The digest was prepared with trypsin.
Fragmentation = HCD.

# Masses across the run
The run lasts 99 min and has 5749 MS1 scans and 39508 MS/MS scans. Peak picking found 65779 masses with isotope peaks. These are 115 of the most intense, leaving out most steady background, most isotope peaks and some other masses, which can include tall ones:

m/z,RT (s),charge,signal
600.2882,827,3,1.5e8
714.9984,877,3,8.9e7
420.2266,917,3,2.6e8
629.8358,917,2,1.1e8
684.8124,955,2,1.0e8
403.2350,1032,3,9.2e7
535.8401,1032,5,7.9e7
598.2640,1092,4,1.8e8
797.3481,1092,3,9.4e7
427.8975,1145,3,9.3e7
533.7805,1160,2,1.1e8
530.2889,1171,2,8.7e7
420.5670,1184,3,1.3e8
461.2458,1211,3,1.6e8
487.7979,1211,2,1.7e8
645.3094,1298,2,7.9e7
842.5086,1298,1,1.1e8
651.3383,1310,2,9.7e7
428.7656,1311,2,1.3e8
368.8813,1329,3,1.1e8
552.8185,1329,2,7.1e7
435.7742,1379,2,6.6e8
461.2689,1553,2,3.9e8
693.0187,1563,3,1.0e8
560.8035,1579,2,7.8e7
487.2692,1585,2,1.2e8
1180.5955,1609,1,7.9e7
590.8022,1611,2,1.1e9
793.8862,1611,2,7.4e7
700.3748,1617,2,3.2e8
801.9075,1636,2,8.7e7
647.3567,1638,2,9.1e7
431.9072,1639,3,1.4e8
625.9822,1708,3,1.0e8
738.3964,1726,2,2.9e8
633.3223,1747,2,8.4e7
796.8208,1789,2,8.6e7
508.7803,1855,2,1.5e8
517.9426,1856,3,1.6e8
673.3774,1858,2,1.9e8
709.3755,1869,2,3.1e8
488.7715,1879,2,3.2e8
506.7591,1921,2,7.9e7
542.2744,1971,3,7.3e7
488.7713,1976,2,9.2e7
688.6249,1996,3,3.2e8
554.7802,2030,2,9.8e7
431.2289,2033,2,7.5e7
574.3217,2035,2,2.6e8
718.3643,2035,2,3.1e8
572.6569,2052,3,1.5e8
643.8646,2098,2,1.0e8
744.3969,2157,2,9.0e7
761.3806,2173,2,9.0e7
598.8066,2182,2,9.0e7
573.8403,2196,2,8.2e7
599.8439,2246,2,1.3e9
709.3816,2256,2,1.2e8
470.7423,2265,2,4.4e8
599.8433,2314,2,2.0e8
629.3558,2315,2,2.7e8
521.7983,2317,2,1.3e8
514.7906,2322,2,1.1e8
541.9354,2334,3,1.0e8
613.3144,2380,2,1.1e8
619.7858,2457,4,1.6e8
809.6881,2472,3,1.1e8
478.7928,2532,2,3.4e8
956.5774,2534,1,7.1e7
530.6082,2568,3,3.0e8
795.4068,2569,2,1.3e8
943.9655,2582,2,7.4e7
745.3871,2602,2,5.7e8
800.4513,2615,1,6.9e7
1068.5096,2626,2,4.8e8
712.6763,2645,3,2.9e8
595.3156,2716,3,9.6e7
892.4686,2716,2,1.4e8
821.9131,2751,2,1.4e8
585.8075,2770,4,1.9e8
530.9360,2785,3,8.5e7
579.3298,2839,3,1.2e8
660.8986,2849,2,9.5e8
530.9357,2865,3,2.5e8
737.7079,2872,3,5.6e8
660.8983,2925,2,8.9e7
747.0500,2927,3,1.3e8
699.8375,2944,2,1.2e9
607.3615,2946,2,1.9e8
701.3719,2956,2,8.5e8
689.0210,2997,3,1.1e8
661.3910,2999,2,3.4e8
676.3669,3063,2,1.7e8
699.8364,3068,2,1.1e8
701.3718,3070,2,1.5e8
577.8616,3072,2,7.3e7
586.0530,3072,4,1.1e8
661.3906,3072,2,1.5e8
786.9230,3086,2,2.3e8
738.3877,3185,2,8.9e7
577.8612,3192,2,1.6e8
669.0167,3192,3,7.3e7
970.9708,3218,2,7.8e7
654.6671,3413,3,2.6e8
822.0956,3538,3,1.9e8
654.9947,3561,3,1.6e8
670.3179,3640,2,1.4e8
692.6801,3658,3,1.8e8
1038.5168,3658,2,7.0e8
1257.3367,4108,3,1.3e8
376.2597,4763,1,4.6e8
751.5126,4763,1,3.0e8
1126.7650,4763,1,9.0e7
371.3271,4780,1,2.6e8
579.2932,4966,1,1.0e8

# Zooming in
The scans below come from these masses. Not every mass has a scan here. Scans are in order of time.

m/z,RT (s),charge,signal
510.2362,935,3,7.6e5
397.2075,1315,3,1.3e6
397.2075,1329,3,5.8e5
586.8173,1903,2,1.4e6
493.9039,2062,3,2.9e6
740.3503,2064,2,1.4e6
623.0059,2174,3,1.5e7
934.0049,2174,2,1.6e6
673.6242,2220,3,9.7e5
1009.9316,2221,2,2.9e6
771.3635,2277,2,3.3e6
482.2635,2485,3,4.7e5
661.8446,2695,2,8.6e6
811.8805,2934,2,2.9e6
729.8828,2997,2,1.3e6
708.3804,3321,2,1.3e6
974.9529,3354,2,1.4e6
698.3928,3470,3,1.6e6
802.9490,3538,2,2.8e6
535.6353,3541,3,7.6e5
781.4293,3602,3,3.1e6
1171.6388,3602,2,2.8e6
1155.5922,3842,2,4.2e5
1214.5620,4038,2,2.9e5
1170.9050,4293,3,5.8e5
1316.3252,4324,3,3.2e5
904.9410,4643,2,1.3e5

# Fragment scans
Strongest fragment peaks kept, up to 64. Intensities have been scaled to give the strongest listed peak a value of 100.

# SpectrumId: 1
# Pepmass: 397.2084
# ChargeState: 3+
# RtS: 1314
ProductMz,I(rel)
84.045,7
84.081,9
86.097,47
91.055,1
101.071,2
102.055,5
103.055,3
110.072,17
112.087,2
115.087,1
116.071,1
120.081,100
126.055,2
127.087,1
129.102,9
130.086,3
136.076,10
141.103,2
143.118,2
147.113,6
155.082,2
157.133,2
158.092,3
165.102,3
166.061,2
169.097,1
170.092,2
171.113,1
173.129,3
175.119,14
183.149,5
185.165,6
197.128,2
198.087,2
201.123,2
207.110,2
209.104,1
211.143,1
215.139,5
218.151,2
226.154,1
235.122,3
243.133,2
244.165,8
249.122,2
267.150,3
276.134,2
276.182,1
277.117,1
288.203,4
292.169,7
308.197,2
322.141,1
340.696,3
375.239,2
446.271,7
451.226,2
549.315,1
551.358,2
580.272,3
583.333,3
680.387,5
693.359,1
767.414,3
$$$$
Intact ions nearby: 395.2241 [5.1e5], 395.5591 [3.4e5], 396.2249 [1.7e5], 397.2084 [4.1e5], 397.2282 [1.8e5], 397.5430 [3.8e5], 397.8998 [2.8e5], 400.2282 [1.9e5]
Peak identities: y1+ = 175.119, y2+ = 288.203, y3+ = 375.239, y4+ = 446.271, y5+ = 583.333, y5++ = 292.169, y6+ = 680.387, y6++ = 340.696, y7+ = 767.414, y1-NH3+ = 158.092, a2+ = 267.150, SL-CO internal = 173.129, SL internal = 201.123, HA internal = 209.104, FQ internal = 276.134, imm Q-NH3 = 84.045, imm L/I = 86.097, imm Q = 101.071, imm H = 110.072, imm R-NH3 = 112.087, imm F = 120.081
ID: FFQSPHASLR, 0.99

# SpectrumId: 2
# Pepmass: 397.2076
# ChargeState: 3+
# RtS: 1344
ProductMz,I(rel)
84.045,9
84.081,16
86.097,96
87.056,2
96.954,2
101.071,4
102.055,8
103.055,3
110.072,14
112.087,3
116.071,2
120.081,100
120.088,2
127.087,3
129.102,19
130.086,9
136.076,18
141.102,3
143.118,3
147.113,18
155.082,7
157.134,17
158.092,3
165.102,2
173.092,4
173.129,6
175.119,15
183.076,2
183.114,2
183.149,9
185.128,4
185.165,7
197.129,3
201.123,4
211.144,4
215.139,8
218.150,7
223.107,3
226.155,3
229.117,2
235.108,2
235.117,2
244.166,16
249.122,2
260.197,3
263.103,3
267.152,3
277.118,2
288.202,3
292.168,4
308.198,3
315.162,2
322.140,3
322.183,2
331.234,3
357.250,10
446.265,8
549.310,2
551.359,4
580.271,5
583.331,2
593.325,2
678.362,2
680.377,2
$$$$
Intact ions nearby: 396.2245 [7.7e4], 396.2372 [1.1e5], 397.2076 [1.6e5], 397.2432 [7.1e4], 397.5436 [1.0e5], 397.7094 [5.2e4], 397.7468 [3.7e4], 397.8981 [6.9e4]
Same precursor as scan 1. Recurring here: scan 1's y1+, y2+, y4+, y5+, y5++ and y6+.
Peak identities: y1+ = 175.119, y2+ = 288.202, y4+ = 446.265, y5+ = 583.331, y5++ = 292.168, y6+ = 680.377, y1-NH3+ = 158.092, a2+ = 267.152, SL-CO internal = 173.129, SL-H2O internal = 183.114, SL internal = 201.123, PH internal = 235.117, imm Q-NH3 = 84.045, imm L/I = 86.097, imm Q = 101.071, imm H = 110.072, imm R-NH3 = 112.087, imm F = 120.081
ID: FFQSPHASLR, 0.65 / DAAAEKASDIAK, 0.15
More than one sequence is compatible with the scan.

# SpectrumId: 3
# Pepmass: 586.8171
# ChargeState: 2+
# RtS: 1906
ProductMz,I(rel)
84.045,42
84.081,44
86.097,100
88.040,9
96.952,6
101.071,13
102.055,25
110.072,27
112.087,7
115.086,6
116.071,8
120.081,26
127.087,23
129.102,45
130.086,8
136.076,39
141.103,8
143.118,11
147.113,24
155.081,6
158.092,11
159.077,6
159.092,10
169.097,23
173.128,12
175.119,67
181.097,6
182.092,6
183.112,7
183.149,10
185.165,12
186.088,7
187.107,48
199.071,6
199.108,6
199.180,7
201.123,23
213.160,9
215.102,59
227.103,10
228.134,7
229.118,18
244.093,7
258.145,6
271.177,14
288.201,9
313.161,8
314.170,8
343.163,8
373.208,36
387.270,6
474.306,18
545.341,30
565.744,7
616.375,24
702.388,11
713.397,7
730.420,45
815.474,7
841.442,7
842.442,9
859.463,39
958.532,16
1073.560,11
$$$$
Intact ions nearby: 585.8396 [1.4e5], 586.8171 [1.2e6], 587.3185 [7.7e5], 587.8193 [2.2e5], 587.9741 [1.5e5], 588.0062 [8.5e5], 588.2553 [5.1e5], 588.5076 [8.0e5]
Peak identities: y1+ = 175.119, y2+ = 288.201, y3+ = 387.270, y4+ = 474.306, y5+ = 545.341, y6+ = 616.375, y7+ = 730.420, y8+ = 859.463, y9+ = 958.532, y10+ = 1073.560, b2+ = 215.102, b3+ = 314.170, y1-NH3+ = 158.092, y2-NH3+ = 271.177, y7-NH3+ = 713.397, y8-H2O+ = 841.442, y8-NH3+ = 842.442, a2+ = 187.107, AS internal = 159.077, VI-CO internal = 185.165, NA internal = 186.088, VE-CO internal = 201.123, VI internal = 213.160, VE internal = 229.118, EN internal = 244.093, ASV internal = 258.145, VEN internal = 343.163, imm E-H2O = 84.045, imm L/I = 86.097, imm D = 88.040, imm E = 102.055, imm R-NH3 = 112.087
ID: VDVENAASVIR, 0.99

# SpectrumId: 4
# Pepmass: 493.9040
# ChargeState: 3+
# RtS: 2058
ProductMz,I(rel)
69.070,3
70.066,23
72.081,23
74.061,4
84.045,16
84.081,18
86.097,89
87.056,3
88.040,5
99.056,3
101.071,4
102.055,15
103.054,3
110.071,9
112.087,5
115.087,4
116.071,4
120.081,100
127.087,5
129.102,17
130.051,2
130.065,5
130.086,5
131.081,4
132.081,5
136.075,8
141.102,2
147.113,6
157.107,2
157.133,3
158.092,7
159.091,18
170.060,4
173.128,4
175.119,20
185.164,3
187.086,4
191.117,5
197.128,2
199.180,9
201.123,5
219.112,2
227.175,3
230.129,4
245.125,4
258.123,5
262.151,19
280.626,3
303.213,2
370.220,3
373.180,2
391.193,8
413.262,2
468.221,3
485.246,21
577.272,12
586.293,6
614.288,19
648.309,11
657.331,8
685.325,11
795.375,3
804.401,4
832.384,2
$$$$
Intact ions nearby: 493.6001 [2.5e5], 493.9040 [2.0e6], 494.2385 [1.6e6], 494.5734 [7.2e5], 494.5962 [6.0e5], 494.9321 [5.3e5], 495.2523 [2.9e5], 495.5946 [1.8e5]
Peak identities: y1+ = 175.119, y2+ = 262.151, y3+ = 391.193, y4+ = 577.272, y5+ = 648.309, y6+ = 795.375, b4+ = 370.220, b5+ = 485.246, b6+ = 614.288, b7+ = 685.325, y1-H2O+ = 157.107, y1-NH3+ = 158.092, y2-NH3+ = 245.125, y3-H2O+ = 373.180, y4-NH3++ = 280.626, b2-NH3++ = 99.056, b5-NH3+ = 468.221, a6+ = 586.293, a7+ = 657.331, AF-CO internal = 191.117, AF internal = 219.112, AW-CO internal = 230.129, AW internal = 258.123, imm V = 72.081, imm E-H2O = 84.045, imm D = 88.040, imm E = 102.055, imm R-NH3 = 112.087, imm F = 120.081, imm W = 159.091
ID: RGGVDEAFAWESR, 0.99

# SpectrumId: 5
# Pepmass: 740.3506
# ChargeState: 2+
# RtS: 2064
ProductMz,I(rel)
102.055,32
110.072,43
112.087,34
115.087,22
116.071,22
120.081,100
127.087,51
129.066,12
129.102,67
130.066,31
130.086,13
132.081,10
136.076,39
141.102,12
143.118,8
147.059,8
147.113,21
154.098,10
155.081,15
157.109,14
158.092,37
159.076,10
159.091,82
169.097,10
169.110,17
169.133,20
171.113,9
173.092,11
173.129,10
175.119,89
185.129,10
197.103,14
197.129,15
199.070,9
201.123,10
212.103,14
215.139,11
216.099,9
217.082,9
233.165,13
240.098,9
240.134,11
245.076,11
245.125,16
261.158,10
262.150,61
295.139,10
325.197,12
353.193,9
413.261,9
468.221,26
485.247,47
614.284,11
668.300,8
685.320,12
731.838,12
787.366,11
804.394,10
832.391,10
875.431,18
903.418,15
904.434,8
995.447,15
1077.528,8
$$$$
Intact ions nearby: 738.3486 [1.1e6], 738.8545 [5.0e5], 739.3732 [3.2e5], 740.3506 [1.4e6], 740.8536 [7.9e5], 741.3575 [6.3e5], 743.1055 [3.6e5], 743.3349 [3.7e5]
Same neutral mass as scan 4, in a different charge state and at about the same time. Shared peaks include scan 4's b5+, b6+, b7+, y1+ and y2+.
Peak identities: y1+ = 175.119, y2+ = 262.150, y8+ = 995.447, b5+ = 485.247, b6+ = 614.284, b7+ = 685.320, b8+ = 832.391, b9+ = 903.418, y1-H2O+ = 157.109, y1-NH3+ = 158.092, y2-NH3+ = 245.125, b2-NH3+ = 197.103, b4-NH3+ = 353.193, b5-NH3+ = 468.221, b7-NH3+ = 668.300, a8+ = 804.394, a9+ = 875.431, parent-NH3++ = 731.838, ES-H2O internal = 199.070, ES internal = 217.082, DE internal = 245.076, imm E = 102.055, imm R-NH3 = 112.087, imm F = 120.081, imm W = 159.091
ID: RGGVDEAFAWESR, 0.99

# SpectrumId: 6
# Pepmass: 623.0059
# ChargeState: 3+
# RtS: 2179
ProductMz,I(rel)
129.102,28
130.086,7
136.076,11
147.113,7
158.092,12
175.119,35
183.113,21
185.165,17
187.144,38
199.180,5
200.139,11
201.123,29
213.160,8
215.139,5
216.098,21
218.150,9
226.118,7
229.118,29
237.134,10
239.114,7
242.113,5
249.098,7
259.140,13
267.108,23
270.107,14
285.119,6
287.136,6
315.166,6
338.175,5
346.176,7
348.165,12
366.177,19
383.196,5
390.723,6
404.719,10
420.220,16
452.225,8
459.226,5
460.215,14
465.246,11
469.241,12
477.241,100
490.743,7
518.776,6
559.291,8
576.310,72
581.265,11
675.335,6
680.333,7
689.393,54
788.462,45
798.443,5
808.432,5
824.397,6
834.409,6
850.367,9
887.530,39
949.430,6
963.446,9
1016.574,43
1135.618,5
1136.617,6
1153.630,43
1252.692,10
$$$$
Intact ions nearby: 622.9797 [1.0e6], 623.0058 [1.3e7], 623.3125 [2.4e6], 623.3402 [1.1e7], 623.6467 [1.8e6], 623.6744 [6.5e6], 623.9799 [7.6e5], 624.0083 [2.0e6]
Peak identities: y1+ = 175.119, y4+ = 420.220, y5+ = 477.241, y6+ = 576.310, y7+ = 689.393, y8+ = 788.462, y9+ = 887.530, y10+ = 1016.574, y11+ = 1153.630, y12+ = 1252.692, b2+ = 229.118, b8++ = 490.743, y1-NH3+ = 158.092, y2-NH3+ = 259.140, y5-H2O+ = 459.226, y5-NH3+ = 460.215, y11-H2O+ = 1135.618, b3-NH3+ = 383.196, b4-H2O+ = 469.241, b7-NH3+ = 834.409, b8-NH3+ = 963.446, a2+ = 201.123, VL-CO internal = 185.165, VL internal = 213.160, SQ internal = 216.098, VH internal = 237.134, HE-CO internal = 239.114, HE-H2O internal = 249.098, HE internal = 267.108, DK(carb) internal = 287.136, SQV internal = 315.166, VHE-H2O internal = 348.165, VHE internal = 366.177, SQVH internal = 452.225, VHEV internal = 465.246, y11-H2O+ 13C = 1136.617
ID: IDK(carb)SQVHEVVLVGGSTR, 0.90

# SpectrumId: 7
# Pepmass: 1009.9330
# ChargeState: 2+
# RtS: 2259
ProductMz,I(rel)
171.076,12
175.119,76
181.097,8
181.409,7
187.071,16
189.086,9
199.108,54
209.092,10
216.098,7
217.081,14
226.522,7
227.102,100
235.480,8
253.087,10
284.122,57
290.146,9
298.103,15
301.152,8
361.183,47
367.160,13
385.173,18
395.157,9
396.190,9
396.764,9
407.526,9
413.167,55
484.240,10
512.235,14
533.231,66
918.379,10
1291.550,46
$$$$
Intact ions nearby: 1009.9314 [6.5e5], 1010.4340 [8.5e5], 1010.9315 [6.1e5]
Peak identities: y1+ = 175.119, y2+ = 290.146, y3+ = 361.183, y5+ = 533.231, y13+ = 1291.550, b2+ = 217.081, a2+ = 189.086, PEG internal = 284.122, EPEG internal = 413.167, PEGEV internal = 512.235
ID: SEPEGEVPEFGAAADGDADR, 0.90

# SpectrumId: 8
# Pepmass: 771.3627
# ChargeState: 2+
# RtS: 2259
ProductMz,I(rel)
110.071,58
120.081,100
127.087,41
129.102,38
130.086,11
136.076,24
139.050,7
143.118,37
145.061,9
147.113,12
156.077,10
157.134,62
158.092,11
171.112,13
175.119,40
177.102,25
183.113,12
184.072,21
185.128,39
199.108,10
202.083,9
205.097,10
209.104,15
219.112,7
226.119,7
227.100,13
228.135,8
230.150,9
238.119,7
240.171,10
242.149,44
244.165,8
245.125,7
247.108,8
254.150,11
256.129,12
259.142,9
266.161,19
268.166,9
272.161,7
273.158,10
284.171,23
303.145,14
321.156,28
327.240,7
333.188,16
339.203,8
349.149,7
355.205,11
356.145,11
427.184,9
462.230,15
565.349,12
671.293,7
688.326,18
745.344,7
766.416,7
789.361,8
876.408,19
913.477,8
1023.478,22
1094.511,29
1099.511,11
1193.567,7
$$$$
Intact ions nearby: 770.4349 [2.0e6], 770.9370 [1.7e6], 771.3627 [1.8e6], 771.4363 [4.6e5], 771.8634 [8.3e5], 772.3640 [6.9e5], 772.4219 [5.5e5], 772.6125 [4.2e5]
Peak identities: y1+ = 175.119, y3+ = 333.188, y4+ = 462.230, y6+ = 688.326, y7+ = 789.361, y8+ = 876.408, y9+ = 1023.478, y10+ = 1094.511, y11+ = 1193.567, b2+ = 145.061, b3+ = 202.083, b4+ = 349.149, y1-NH3+ = 158.092, y2-NH3+ = 245.125, y6-NH3+ = 671.293, b3-H2O+ = 184.072, a4+ = 321.156, PEE internal = 356.145, PEEA internal = 427.184, imm F = 120.081
ID: GSGFVAFSTPEEASR, 0.99

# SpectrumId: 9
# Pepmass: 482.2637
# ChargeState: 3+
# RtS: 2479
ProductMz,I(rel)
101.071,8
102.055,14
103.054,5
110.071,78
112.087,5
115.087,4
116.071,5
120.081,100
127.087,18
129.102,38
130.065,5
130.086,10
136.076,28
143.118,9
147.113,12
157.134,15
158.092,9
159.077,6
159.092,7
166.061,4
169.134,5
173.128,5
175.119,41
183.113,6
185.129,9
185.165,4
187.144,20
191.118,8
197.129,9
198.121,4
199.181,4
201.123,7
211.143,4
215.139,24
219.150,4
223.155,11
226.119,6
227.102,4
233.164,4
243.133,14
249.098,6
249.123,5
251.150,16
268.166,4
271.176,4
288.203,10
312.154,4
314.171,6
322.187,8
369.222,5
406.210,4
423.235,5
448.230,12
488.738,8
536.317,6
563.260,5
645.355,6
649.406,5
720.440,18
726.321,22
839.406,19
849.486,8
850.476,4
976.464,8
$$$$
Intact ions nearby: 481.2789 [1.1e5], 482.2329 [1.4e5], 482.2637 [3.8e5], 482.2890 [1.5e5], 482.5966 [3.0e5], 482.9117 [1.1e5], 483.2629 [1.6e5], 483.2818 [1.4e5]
Peak identities: y1+ = 175.119, y2+ = 288.203, y3+ = 448.230, y4+ = 563.260, y5+ = 726.321, y6+ = 839.406, y7+ = 976.464, y7++ = 488.738, y1-NH3+ = 158.092, y2-NH3+ = 271.176, b2-NH3+ = 268.166, ALH internal = 322.187, imm H = 110.071, imm R-NH3 = 112.087, imm Y = 136.076
ID: IK(carb)ALHLYDC(cam)LR, 0.85 / (carb)-IKALHLYDC(cam)LR, 0.05
Same sequence; the site is what is uncertain.

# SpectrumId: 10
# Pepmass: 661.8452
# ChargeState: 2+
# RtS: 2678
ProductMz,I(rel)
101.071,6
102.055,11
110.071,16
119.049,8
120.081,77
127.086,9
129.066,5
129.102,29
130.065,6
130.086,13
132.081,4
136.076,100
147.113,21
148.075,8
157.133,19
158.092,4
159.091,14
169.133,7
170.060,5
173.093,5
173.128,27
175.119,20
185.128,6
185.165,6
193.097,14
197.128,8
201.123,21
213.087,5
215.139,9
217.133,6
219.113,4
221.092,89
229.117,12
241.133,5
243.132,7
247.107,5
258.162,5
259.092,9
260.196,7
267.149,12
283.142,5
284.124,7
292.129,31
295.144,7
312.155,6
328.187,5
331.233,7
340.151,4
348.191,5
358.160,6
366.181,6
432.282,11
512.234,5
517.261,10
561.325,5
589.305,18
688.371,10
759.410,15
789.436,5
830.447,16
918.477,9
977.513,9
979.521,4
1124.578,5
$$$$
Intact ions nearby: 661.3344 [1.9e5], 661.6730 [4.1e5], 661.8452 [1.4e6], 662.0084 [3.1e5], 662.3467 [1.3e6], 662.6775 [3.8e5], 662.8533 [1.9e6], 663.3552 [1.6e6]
Peak identities: y1+ = 147.113, y2+ = 260.196, y3+ = 331.233, y4+ = 432.282, y5+ = 561.325, y7+ = 789.436, y8+ = 918.477, b2+ = 221.092, b3+ = 292.129, y1-H2O+ = 129.102, y1-NH3+ = 130.086, a2+ = 193.097, EEV-H2O internal = 340.151, EEV internal = 358.160, imm E = 102.055, imm Y = 136.076
ID: YGAIEEVETAIK, 0.99

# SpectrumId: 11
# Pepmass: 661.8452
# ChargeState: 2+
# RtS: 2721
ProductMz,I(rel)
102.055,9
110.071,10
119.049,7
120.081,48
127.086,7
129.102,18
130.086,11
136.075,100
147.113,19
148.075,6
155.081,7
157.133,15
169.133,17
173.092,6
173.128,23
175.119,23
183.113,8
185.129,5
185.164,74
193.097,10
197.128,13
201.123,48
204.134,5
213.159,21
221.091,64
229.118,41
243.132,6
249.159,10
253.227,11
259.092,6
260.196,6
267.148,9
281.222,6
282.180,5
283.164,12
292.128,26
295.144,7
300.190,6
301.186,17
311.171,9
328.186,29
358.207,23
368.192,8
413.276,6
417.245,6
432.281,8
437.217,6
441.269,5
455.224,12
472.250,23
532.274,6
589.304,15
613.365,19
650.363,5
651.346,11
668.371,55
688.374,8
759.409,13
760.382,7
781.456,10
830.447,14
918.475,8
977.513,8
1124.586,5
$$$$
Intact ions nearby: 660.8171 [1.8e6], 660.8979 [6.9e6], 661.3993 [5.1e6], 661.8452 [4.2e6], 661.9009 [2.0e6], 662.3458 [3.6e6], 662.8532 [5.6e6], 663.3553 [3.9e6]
Same precursor as scan 10. Shared peaks include scan 10's b2+, b3+, y1+, y2+, y4+ and y8+.
Peak identities: y1+ = 147.113, y2+ = 260.196, y4+ = 432.281, y8+ = 918.475, b2+ = 221.091, b3+ = 292.128, y1-H2O+ = 129.102, y1-NH3+ = 130.086, a2+ = 193.097, imm E = 102.055, imm Y = 136.075
ID: YGAIEEVETAIK, 0.99
Probably co-isolated: LVDLVIPVNGPGK, 2+, precursor 660.90. Ions: y2+ = 204.134, b2+ = 213.159, y3+ = 301.186, b3+ = 328.186, y4+ = 358.207, b4+ = 441.269, y5+ = 472.250, y7+ = 668.371, y8+ = 781.456

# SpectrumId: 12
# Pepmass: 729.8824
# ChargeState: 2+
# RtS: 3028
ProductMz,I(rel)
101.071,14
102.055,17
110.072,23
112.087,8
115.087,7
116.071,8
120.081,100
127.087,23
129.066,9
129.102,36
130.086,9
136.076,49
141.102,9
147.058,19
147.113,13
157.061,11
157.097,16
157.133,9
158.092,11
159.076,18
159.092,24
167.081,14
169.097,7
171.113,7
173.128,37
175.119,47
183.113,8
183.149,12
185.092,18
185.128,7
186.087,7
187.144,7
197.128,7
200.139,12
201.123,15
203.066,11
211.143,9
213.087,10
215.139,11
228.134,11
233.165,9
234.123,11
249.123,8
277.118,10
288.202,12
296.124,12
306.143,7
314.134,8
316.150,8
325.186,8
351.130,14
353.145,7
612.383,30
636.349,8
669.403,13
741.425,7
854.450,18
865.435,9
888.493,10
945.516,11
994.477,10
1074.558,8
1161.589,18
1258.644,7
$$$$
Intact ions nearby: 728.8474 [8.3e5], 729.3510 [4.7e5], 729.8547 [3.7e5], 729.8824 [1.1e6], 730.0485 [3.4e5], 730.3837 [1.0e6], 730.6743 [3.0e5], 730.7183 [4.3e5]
Peak identities: y1+ = 175.119, y2+ = 288.202, y5+ = 612.383, y6+ = 741.425, y7+ = 888.493, y8+ = 1074.558, y9+ = 1161.589, y10+ = 1258.644, b2+ = 201.123, y1-NH3+ = 158.092, b2-H2O+ = 183.113, a2+ = 173.128, PIN internal = 325.186, imm E = 102.055, imm R-NH3 = 112.087, imm F = 120.081
ID: SLPSE(cam)FEPINLR, 0.70

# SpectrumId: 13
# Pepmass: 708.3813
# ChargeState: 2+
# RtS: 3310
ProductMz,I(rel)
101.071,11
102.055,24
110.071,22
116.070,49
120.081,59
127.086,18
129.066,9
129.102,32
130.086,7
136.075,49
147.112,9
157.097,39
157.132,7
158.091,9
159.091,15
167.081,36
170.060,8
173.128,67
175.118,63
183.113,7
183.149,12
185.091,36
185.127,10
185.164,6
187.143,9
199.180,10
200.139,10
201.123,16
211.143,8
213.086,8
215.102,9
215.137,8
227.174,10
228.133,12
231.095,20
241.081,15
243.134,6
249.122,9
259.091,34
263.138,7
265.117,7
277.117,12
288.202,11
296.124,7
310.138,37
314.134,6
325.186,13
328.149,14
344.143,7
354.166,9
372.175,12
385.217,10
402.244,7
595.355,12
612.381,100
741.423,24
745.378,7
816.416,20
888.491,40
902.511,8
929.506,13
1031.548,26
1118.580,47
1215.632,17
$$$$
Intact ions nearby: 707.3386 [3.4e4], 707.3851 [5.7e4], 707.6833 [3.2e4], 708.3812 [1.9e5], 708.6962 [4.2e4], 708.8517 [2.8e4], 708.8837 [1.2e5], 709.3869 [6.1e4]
Peak identities: y1+ = 175.118, y2+ = 288.202, y3+ = 402.244, y5+ = 612.381, y6+ = 741.423, y7+ = 888.491, y8+ = 1031.548, y9+ = 1118.580, y10+ = 1215.632, b2+ = 201.123, y1-NH3+ = 158.091, y3-NH3+ = 385.217, y5-NH3+ = 595.355, b2-H2O+ = 183.113, a2+ = 173.128, PS-CO internal = 157.097, PS-H2O internal = 167.081, LP-CO internal = 183.149, PS internal = 185.091, IN-CO internal = 200.139, LP internal = 211.143, SE(me)-H2O internal = 213.086, IN internal = 228.133, SE(me) internal = 231.095, FE-CO internal = 249.122, FE internal = 277.117, PSE(me)-H2O internal = 310.138, PIN internal = 325.186, PSE(me) internal = 328.149, imm E = 102.055, imm F = 120.081
ID: SLPSE(me)FEPINLR, 0.90

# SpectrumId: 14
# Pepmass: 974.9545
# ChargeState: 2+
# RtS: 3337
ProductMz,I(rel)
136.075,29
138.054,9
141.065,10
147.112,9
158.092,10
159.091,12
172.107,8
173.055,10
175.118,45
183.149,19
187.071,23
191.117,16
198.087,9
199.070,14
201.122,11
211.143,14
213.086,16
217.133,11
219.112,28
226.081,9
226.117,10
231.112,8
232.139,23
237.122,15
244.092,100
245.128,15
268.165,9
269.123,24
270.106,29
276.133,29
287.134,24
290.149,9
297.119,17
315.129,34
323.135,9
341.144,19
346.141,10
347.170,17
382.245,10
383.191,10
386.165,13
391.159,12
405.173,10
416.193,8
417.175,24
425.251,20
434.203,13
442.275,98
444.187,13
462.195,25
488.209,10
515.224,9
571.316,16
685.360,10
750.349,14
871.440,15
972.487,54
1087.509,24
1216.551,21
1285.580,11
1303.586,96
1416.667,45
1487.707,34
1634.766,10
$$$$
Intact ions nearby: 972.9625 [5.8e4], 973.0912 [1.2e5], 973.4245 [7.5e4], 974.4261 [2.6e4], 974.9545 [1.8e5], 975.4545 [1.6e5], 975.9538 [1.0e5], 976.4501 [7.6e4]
Peak identities: y1+ = 175.118, y2+ = 232.139, y4+ = 442.275, y5+ = 571.316, y6+ = 685.360, y7+ = 871.440, y8+ = 972.487, y9+ = 1087.509, y10+ = 1216.551, y11+ = 1303.586, y12+ = 1416.667, y13+ = 1487.707, y14+ = 1634.766, b2+ = 187.071, b3+ = 244.092, b4+ = 315.129, b5+ = 462.195, y1-NH3+ = 158.092, y4-NH3+ = 425.251, y11-H2O+ = 1285.580, b3-H2O+ = 226.081, b4-H2O+ = 297.119, b5-H2O+ = 444.187, b6-H2O+ = 515.224, a4+ = 287.134, a5+ = 434.203, DG internal = 173.055, PI-CO internal = 183.149, AF-CO internal = 191.117, IS internal = 201.122, PI internal = 211.143, AF internal = 219.112, PIG internal = 268.165, GAF internal = 276.133, AFA internal = 290.149, NEP-H2O internal = 323.135, NEP internal = 341.144, GAFA internal = 347.170, DGAF internal = 391.159, imm W = 159.091
ID: ADGAFAISEDTWNEPIGR, 0.50 / ADGAFAISEDTWNEPLGR, 0.50
The I/L forms fit the peaks equally well.

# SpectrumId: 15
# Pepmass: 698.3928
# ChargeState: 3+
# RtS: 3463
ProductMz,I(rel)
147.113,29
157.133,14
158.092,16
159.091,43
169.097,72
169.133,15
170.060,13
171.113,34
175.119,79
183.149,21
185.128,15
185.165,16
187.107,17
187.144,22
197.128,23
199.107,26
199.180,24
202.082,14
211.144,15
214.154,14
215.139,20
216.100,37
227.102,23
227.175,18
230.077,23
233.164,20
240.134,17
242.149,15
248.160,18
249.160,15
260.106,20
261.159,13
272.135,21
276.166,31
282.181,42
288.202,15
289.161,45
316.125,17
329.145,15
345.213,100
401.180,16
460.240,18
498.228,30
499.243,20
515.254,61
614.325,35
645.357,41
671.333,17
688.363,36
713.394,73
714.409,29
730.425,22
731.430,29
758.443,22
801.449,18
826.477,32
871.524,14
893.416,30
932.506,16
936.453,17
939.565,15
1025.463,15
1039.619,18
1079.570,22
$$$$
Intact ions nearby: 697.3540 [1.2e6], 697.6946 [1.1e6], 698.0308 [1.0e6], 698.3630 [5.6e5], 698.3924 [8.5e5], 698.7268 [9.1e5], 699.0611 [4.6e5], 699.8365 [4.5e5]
Peak identities: no assignments
ID: unknown

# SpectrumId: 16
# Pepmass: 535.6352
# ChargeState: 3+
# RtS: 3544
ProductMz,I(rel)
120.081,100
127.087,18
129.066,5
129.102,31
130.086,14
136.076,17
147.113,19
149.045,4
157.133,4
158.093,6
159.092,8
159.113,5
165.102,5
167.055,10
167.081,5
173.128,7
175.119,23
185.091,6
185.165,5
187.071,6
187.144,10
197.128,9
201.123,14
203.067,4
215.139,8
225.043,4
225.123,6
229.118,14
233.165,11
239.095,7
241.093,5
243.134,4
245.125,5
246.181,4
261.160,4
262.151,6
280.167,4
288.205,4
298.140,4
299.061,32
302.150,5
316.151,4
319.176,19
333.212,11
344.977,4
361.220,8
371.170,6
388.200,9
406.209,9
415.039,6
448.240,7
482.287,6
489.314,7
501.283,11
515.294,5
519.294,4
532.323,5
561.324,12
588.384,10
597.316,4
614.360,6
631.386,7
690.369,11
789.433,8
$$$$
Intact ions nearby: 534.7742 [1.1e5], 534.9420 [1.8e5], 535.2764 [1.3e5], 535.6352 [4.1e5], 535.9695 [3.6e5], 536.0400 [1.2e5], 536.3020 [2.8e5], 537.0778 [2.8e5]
Peak identities: y1+ = 147.113, y2+ = 246.181, y3+ = 333.212, y4+ = 448.240, y5+ = 561.324, y6+ = 690.369, y7+ = 789.433, b2+ = 319.176, b3+ = 406.209, b4+ = 519.294, y1-H2O+ = 129.102, y1-NH3+ = 130.086, b2-NH3+ = 302.150, b3-H2O+ = 388.200, b4-H2O+ = 501.283, LDS-H2O internal = 298.140, LDS internal = 316.151, imm F = 120.081
ID: FK(carb)SIPSIVELDSVK, 0.85 / (carb)-FKSIPSIVELDSVK, 0.05
Same sequence; the site is what is uncertain.

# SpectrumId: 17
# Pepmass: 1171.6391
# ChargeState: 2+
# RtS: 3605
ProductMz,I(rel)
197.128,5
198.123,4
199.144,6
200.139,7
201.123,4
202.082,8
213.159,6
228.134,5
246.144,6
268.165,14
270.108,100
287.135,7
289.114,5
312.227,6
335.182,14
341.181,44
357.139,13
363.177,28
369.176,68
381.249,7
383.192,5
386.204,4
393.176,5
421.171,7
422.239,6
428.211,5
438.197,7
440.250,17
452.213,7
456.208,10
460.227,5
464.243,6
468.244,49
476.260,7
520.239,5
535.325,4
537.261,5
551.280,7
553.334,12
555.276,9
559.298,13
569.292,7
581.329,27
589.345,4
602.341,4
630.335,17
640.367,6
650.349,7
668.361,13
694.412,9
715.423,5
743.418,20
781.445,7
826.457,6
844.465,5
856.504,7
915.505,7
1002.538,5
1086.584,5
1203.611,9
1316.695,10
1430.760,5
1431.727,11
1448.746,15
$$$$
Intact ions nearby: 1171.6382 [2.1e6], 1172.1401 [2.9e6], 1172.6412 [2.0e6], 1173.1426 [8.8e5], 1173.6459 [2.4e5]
Peak identities: y2+ = 246.144, y11+ = 1086.584, y15+ = 1448.746, b2+ = 201.123, b6+ = 569.292, b7+ = 668.361, b8+ = 781.445, y2-H2O+ = 228.134, y15-NH3+ = 1431.727, b5-H2O+ = 452.213, b6-H2O+ = 551.280, b7-H2O+ = 650.349, a7+ = 640.367
ID: LSPGDVVIIPAGHPVAITASSNLN, 0.90

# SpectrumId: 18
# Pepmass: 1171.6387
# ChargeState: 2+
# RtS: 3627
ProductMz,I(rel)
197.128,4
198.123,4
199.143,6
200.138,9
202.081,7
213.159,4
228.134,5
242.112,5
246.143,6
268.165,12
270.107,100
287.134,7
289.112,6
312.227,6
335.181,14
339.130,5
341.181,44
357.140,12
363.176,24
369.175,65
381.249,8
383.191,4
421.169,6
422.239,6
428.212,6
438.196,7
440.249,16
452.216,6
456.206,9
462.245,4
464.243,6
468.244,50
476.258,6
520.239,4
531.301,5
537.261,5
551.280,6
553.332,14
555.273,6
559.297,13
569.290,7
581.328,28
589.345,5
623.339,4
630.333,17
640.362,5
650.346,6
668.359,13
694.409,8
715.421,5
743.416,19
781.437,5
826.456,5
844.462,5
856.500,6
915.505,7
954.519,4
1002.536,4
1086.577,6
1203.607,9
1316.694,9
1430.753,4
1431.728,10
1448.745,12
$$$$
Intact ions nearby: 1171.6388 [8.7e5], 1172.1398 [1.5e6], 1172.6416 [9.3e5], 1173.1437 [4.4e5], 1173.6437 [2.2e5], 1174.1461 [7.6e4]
Same precursor as scan 17 and at about the same time. Recurring here: that scan's b6+, b7+, b8+, y2+, y11+ and y15+.
Peak identities: y2+ = 246.143, y11+ = 1086.577, y15+ = 1448.745, b6+ = 569.290, b7+ = 668.359, b8+ = 781.437, y2-H2O+ = 228.134, y15-NH3+ = 1431.728, b5-H2O+ = 452.216, b6-H2O+ = 551.280, b7-H2O+ = 650.346, a7+ = 640.362
ID: LSPGDVVIIPAGHPVAITASSNLN, 0.90

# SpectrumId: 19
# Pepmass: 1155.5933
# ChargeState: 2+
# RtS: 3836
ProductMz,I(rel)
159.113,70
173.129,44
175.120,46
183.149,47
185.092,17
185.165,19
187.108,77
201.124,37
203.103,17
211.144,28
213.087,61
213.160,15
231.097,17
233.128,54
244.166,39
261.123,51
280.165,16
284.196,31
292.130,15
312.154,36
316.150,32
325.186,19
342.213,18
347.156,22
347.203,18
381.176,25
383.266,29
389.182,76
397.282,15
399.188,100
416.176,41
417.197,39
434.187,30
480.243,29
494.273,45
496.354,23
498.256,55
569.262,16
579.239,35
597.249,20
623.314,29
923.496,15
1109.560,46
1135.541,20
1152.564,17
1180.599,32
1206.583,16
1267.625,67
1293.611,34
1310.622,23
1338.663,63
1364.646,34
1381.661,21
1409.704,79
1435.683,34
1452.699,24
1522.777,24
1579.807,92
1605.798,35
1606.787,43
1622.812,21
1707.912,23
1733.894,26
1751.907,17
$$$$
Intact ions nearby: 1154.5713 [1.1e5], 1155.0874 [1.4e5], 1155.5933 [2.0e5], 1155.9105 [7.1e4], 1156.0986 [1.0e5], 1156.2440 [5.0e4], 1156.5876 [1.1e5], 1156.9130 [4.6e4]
Peak identities: y1+ = 175.120, y3+ = 347.203, y12+ = 1364.646, y14+ = 1605.798, b2+ = 201.124, b3+ = 316.150, a2+ = 173.129, y14+ 13C = 1606.787
ID: ISDFGLAKLMPEGKDTC(cam)VTAR selected as M+1, 0.40 / LSDIRRHTSSNNGFPNELPR, 0.15
More than one sequence is compatible with the scan.

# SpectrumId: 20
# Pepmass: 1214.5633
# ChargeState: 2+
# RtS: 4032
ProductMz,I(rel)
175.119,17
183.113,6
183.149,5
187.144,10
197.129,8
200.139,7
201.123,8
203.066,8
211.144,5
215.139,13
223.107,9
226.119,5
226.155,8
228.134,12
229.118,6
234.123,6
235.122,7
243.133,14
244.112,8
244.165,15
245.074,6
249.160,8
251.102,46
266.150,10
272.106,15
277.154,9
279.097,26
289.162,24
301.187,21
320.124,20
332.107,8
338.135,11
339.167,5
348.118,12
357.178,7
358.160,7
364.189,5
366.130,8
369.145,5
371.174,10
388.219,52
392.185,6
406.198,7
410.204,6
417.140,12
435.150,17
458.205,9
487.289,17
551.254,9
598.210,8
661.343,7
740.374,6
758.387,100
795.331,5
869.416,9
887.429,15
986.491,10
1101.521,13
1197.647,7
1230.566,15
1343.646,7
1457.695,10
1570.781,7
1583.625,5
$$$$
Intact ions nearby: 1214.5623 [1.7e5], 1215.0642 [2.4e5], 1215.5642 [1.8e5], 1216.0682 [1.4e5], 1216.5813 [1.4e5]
Peak identities: y2+ = 244.165, y3+ = 301.187, y4+ = 388.219, y5+ = 487.289, y7+ = 758.387, y8+ = 887.429, y9+ = 986.491, y10+ = 1101.521, y11+ = 1230.566, y12+ = 1343.646, y13+ = 1457.695, y14+ = 1570.781, b2+ = 279.097, b3+ = 366.130, y2-H2O+ = 226.155, y7-H2O+ = 740.374, y8-H2O+ = 869.416, b3-H2O+ = 348.118, b4-H2O+ = 435.150, b5-H2O+ = 598.210, a2+ = 251.102, a3+ = 338.135, LN-CO internal = 200.139, VE-CO internal = 201.123, LE-CO internal = 215.139, LN internal = 228.134, VE internal = 229.118, LE internal = 243.133, PC(pam)-CO internal = 244.112, YL-CO internal = 249.160, PC(pam) internal = 272.106, YL internal = 277.154, ELN-H2O internal = 339.167, ELN internal = 357.178, LED internal = 358.160, SYL internal = 364.189, PC(pam)V internal = 371.174, YLE internal = 406.198, PC(pam)VS internal = 458.205
ID: DYSSYLELNLEDVEPC(pam)VSGPK, 0.75

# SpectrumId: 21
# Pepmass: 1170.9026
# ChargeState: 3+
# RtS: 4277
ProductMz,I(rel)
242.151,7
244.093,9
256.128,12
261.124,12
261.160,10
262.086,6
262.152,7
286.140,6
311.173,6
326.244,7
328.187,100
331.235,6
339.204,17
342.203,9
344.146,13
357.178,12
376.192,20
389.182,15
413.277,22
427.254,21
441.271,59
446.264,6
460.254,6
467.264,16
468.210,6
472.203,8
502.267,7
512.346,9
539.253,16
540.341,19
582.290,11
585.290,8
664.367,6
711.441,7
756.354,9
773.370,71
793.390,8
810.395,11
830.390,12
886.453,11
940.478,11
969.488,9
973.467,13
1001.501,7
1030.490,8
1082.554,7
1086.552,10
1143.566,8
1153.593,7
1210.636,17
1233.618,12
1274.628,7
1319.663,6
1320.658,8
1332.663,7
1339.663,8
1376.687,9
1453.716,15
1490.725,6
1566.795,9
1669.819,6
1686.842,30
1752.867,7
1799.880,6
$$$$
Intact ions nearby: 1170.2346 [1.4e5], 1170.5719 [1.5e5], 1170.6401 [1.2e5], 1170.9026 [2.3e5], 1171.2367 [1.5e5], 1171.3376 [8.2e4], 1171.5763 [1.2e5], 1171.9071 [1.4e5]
Peak identities: no assignments
ID: no confident match

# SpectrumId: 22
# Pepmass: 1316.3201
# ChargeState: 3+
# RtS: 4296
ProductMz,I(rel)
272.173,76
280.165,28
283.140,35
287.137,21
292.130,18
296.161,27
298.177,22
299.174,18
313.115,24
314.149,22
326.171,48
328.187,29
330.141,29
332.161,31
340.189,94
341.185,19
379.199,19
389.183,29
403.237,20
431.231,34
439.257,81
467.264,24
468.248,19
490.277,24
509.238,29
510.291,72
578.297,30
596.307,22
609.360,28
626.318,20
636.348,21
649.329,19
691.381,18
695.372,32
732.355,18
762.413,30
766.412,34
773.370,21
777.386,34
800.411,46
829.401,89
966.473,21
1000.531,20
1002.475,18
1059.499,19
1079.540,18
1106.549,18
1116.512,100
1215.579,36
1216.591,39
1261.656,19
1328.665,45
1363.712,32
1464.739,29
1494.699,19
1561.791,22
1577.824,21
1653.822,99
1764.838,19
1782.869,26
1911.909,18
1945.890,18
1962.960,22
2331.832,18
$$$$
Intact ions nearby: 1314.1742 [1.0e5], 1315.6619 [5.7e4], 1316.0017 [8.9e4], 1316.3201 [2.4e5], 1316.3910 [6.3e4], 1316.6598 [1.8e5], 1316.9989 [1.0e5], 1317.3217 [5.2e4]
Peak identities: y2+ = 272.173, y4+ = 490.277, y6+ = 800.411, y8+ = 1002.475, y9+ = 1059.499, y10+ = 1116.512, y11+ = 1215.579, y12+ = 1328.665, y15+ = 1653.822, y16+ = 1782.869, b16-H2O+ = 1577.824, PPT internal = 296.161, PEV internal = 326.171, SQN internal = 330.141, PEVL internal = 439.257, PPTTI internal = 510.291, PPTTIV internal = 609.360, y11+ 13C = 1216.591
ID: ESSQNPPTTIVSIALGNNNVQEPEVLVGGSDFYAFPR, 0.90

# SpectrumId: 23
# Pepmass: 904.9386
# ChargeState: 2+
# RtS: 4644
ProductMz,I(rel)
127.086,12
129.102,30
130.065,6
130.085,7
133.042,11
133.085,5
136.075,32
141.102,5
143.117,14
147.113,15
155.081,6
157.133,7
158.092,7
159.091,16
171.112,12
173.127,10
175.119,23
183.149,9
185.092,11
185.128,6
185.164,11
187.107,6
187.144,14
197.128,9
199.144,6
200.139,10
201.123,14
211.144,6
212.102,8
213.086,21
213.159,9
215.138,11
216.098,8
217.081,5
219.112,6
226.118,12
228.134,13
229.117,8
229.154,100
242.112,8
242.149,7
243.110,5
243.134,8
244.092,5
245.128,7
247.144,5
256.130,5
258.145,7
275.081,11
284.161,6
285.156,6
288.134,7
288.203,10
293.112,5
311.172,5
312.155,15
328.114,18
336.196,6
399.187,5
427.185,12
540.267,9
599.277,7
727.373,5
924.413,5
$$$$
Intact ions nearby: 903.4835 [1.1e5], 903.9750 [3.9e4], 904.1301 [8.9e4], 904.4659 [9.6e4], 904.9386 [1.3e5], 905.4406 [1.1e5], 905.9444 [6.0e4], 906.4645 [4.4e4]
Peak identities: y2+ = 229.154, b2+ = 213.086, b3+ = 328.114, b4+ = 427.185, b5+ = 540.267, y2-H2O+ = 211.144, b8-H2O+ = 924.413, a2+ = 185.092, a4+ = 399.187, SGL internal = 258.145, PDV internal = 312.155, imm W = 159.091
ID: DPDVLDTWFSSGLFPL, 0.75

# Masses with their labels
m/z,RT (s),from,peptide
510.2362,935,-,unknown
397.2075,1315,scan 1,FFQSPHASLR
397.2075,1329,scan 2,FFQSPHASLR (uncertain)
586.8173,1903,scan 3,VDVENAASVIR
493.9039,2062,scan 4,RGGVDEAFAWESR
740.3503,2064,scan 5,RGGVDEAFAWESR
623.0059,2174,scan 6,IDK(carb)SQVHEVVLVGGSTR
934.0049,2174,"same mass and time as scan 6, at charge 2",IDK(carb)SQVHEVVLVGGSTR
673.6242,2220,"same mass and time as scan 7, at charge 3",SEPEGEVPEFGAAADGDADR
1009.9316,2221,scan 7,SEPEGEVPEFGAAADGDADR
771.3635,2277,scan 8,GSGFVAFSTPEEASR
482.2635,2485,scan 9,IK(carb)ALHLYDC(cam)LR (site uncertain)
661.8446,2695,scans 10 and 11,YGAIEEVETAIK
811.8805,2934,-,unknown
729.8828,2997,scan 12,SLPSE(cam)FEPINLR (uncertain)
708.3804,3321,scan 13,SLPSE(me)FEPINLR
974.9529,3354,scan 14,ADGAFAISEDTWNEPIGR (I or L uncertain)
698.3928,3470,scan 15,unknown
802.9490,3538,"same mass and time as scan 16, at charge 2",FK(carb)SIPSIVELDSVK (site uncertain)
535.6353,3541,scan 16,FK(carb)SIPSIVELDSVK (site uncertain)
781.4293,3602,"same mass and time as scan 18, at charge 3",LSPGDVVIIPAGHPVAITASSNLN
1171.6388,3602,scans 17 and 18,LSPGDVVIIPAGHPVAITASSNLN
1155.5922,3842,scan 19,ISDFGLAKLMPEGKDTC(cam)VTAR selected as M+1 (only a guess)
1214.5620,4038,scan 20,DYSSYLELNLEDVEPC(pam)VSGPK (uncertain)
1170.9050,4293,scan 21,unknown
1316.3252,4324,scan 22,ESSQNPPTTIVSIALGNNNVQEPEVLVGGSDFYAFPR
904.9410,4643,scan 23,DPDVLDTWFSSGLFPL (uncertain)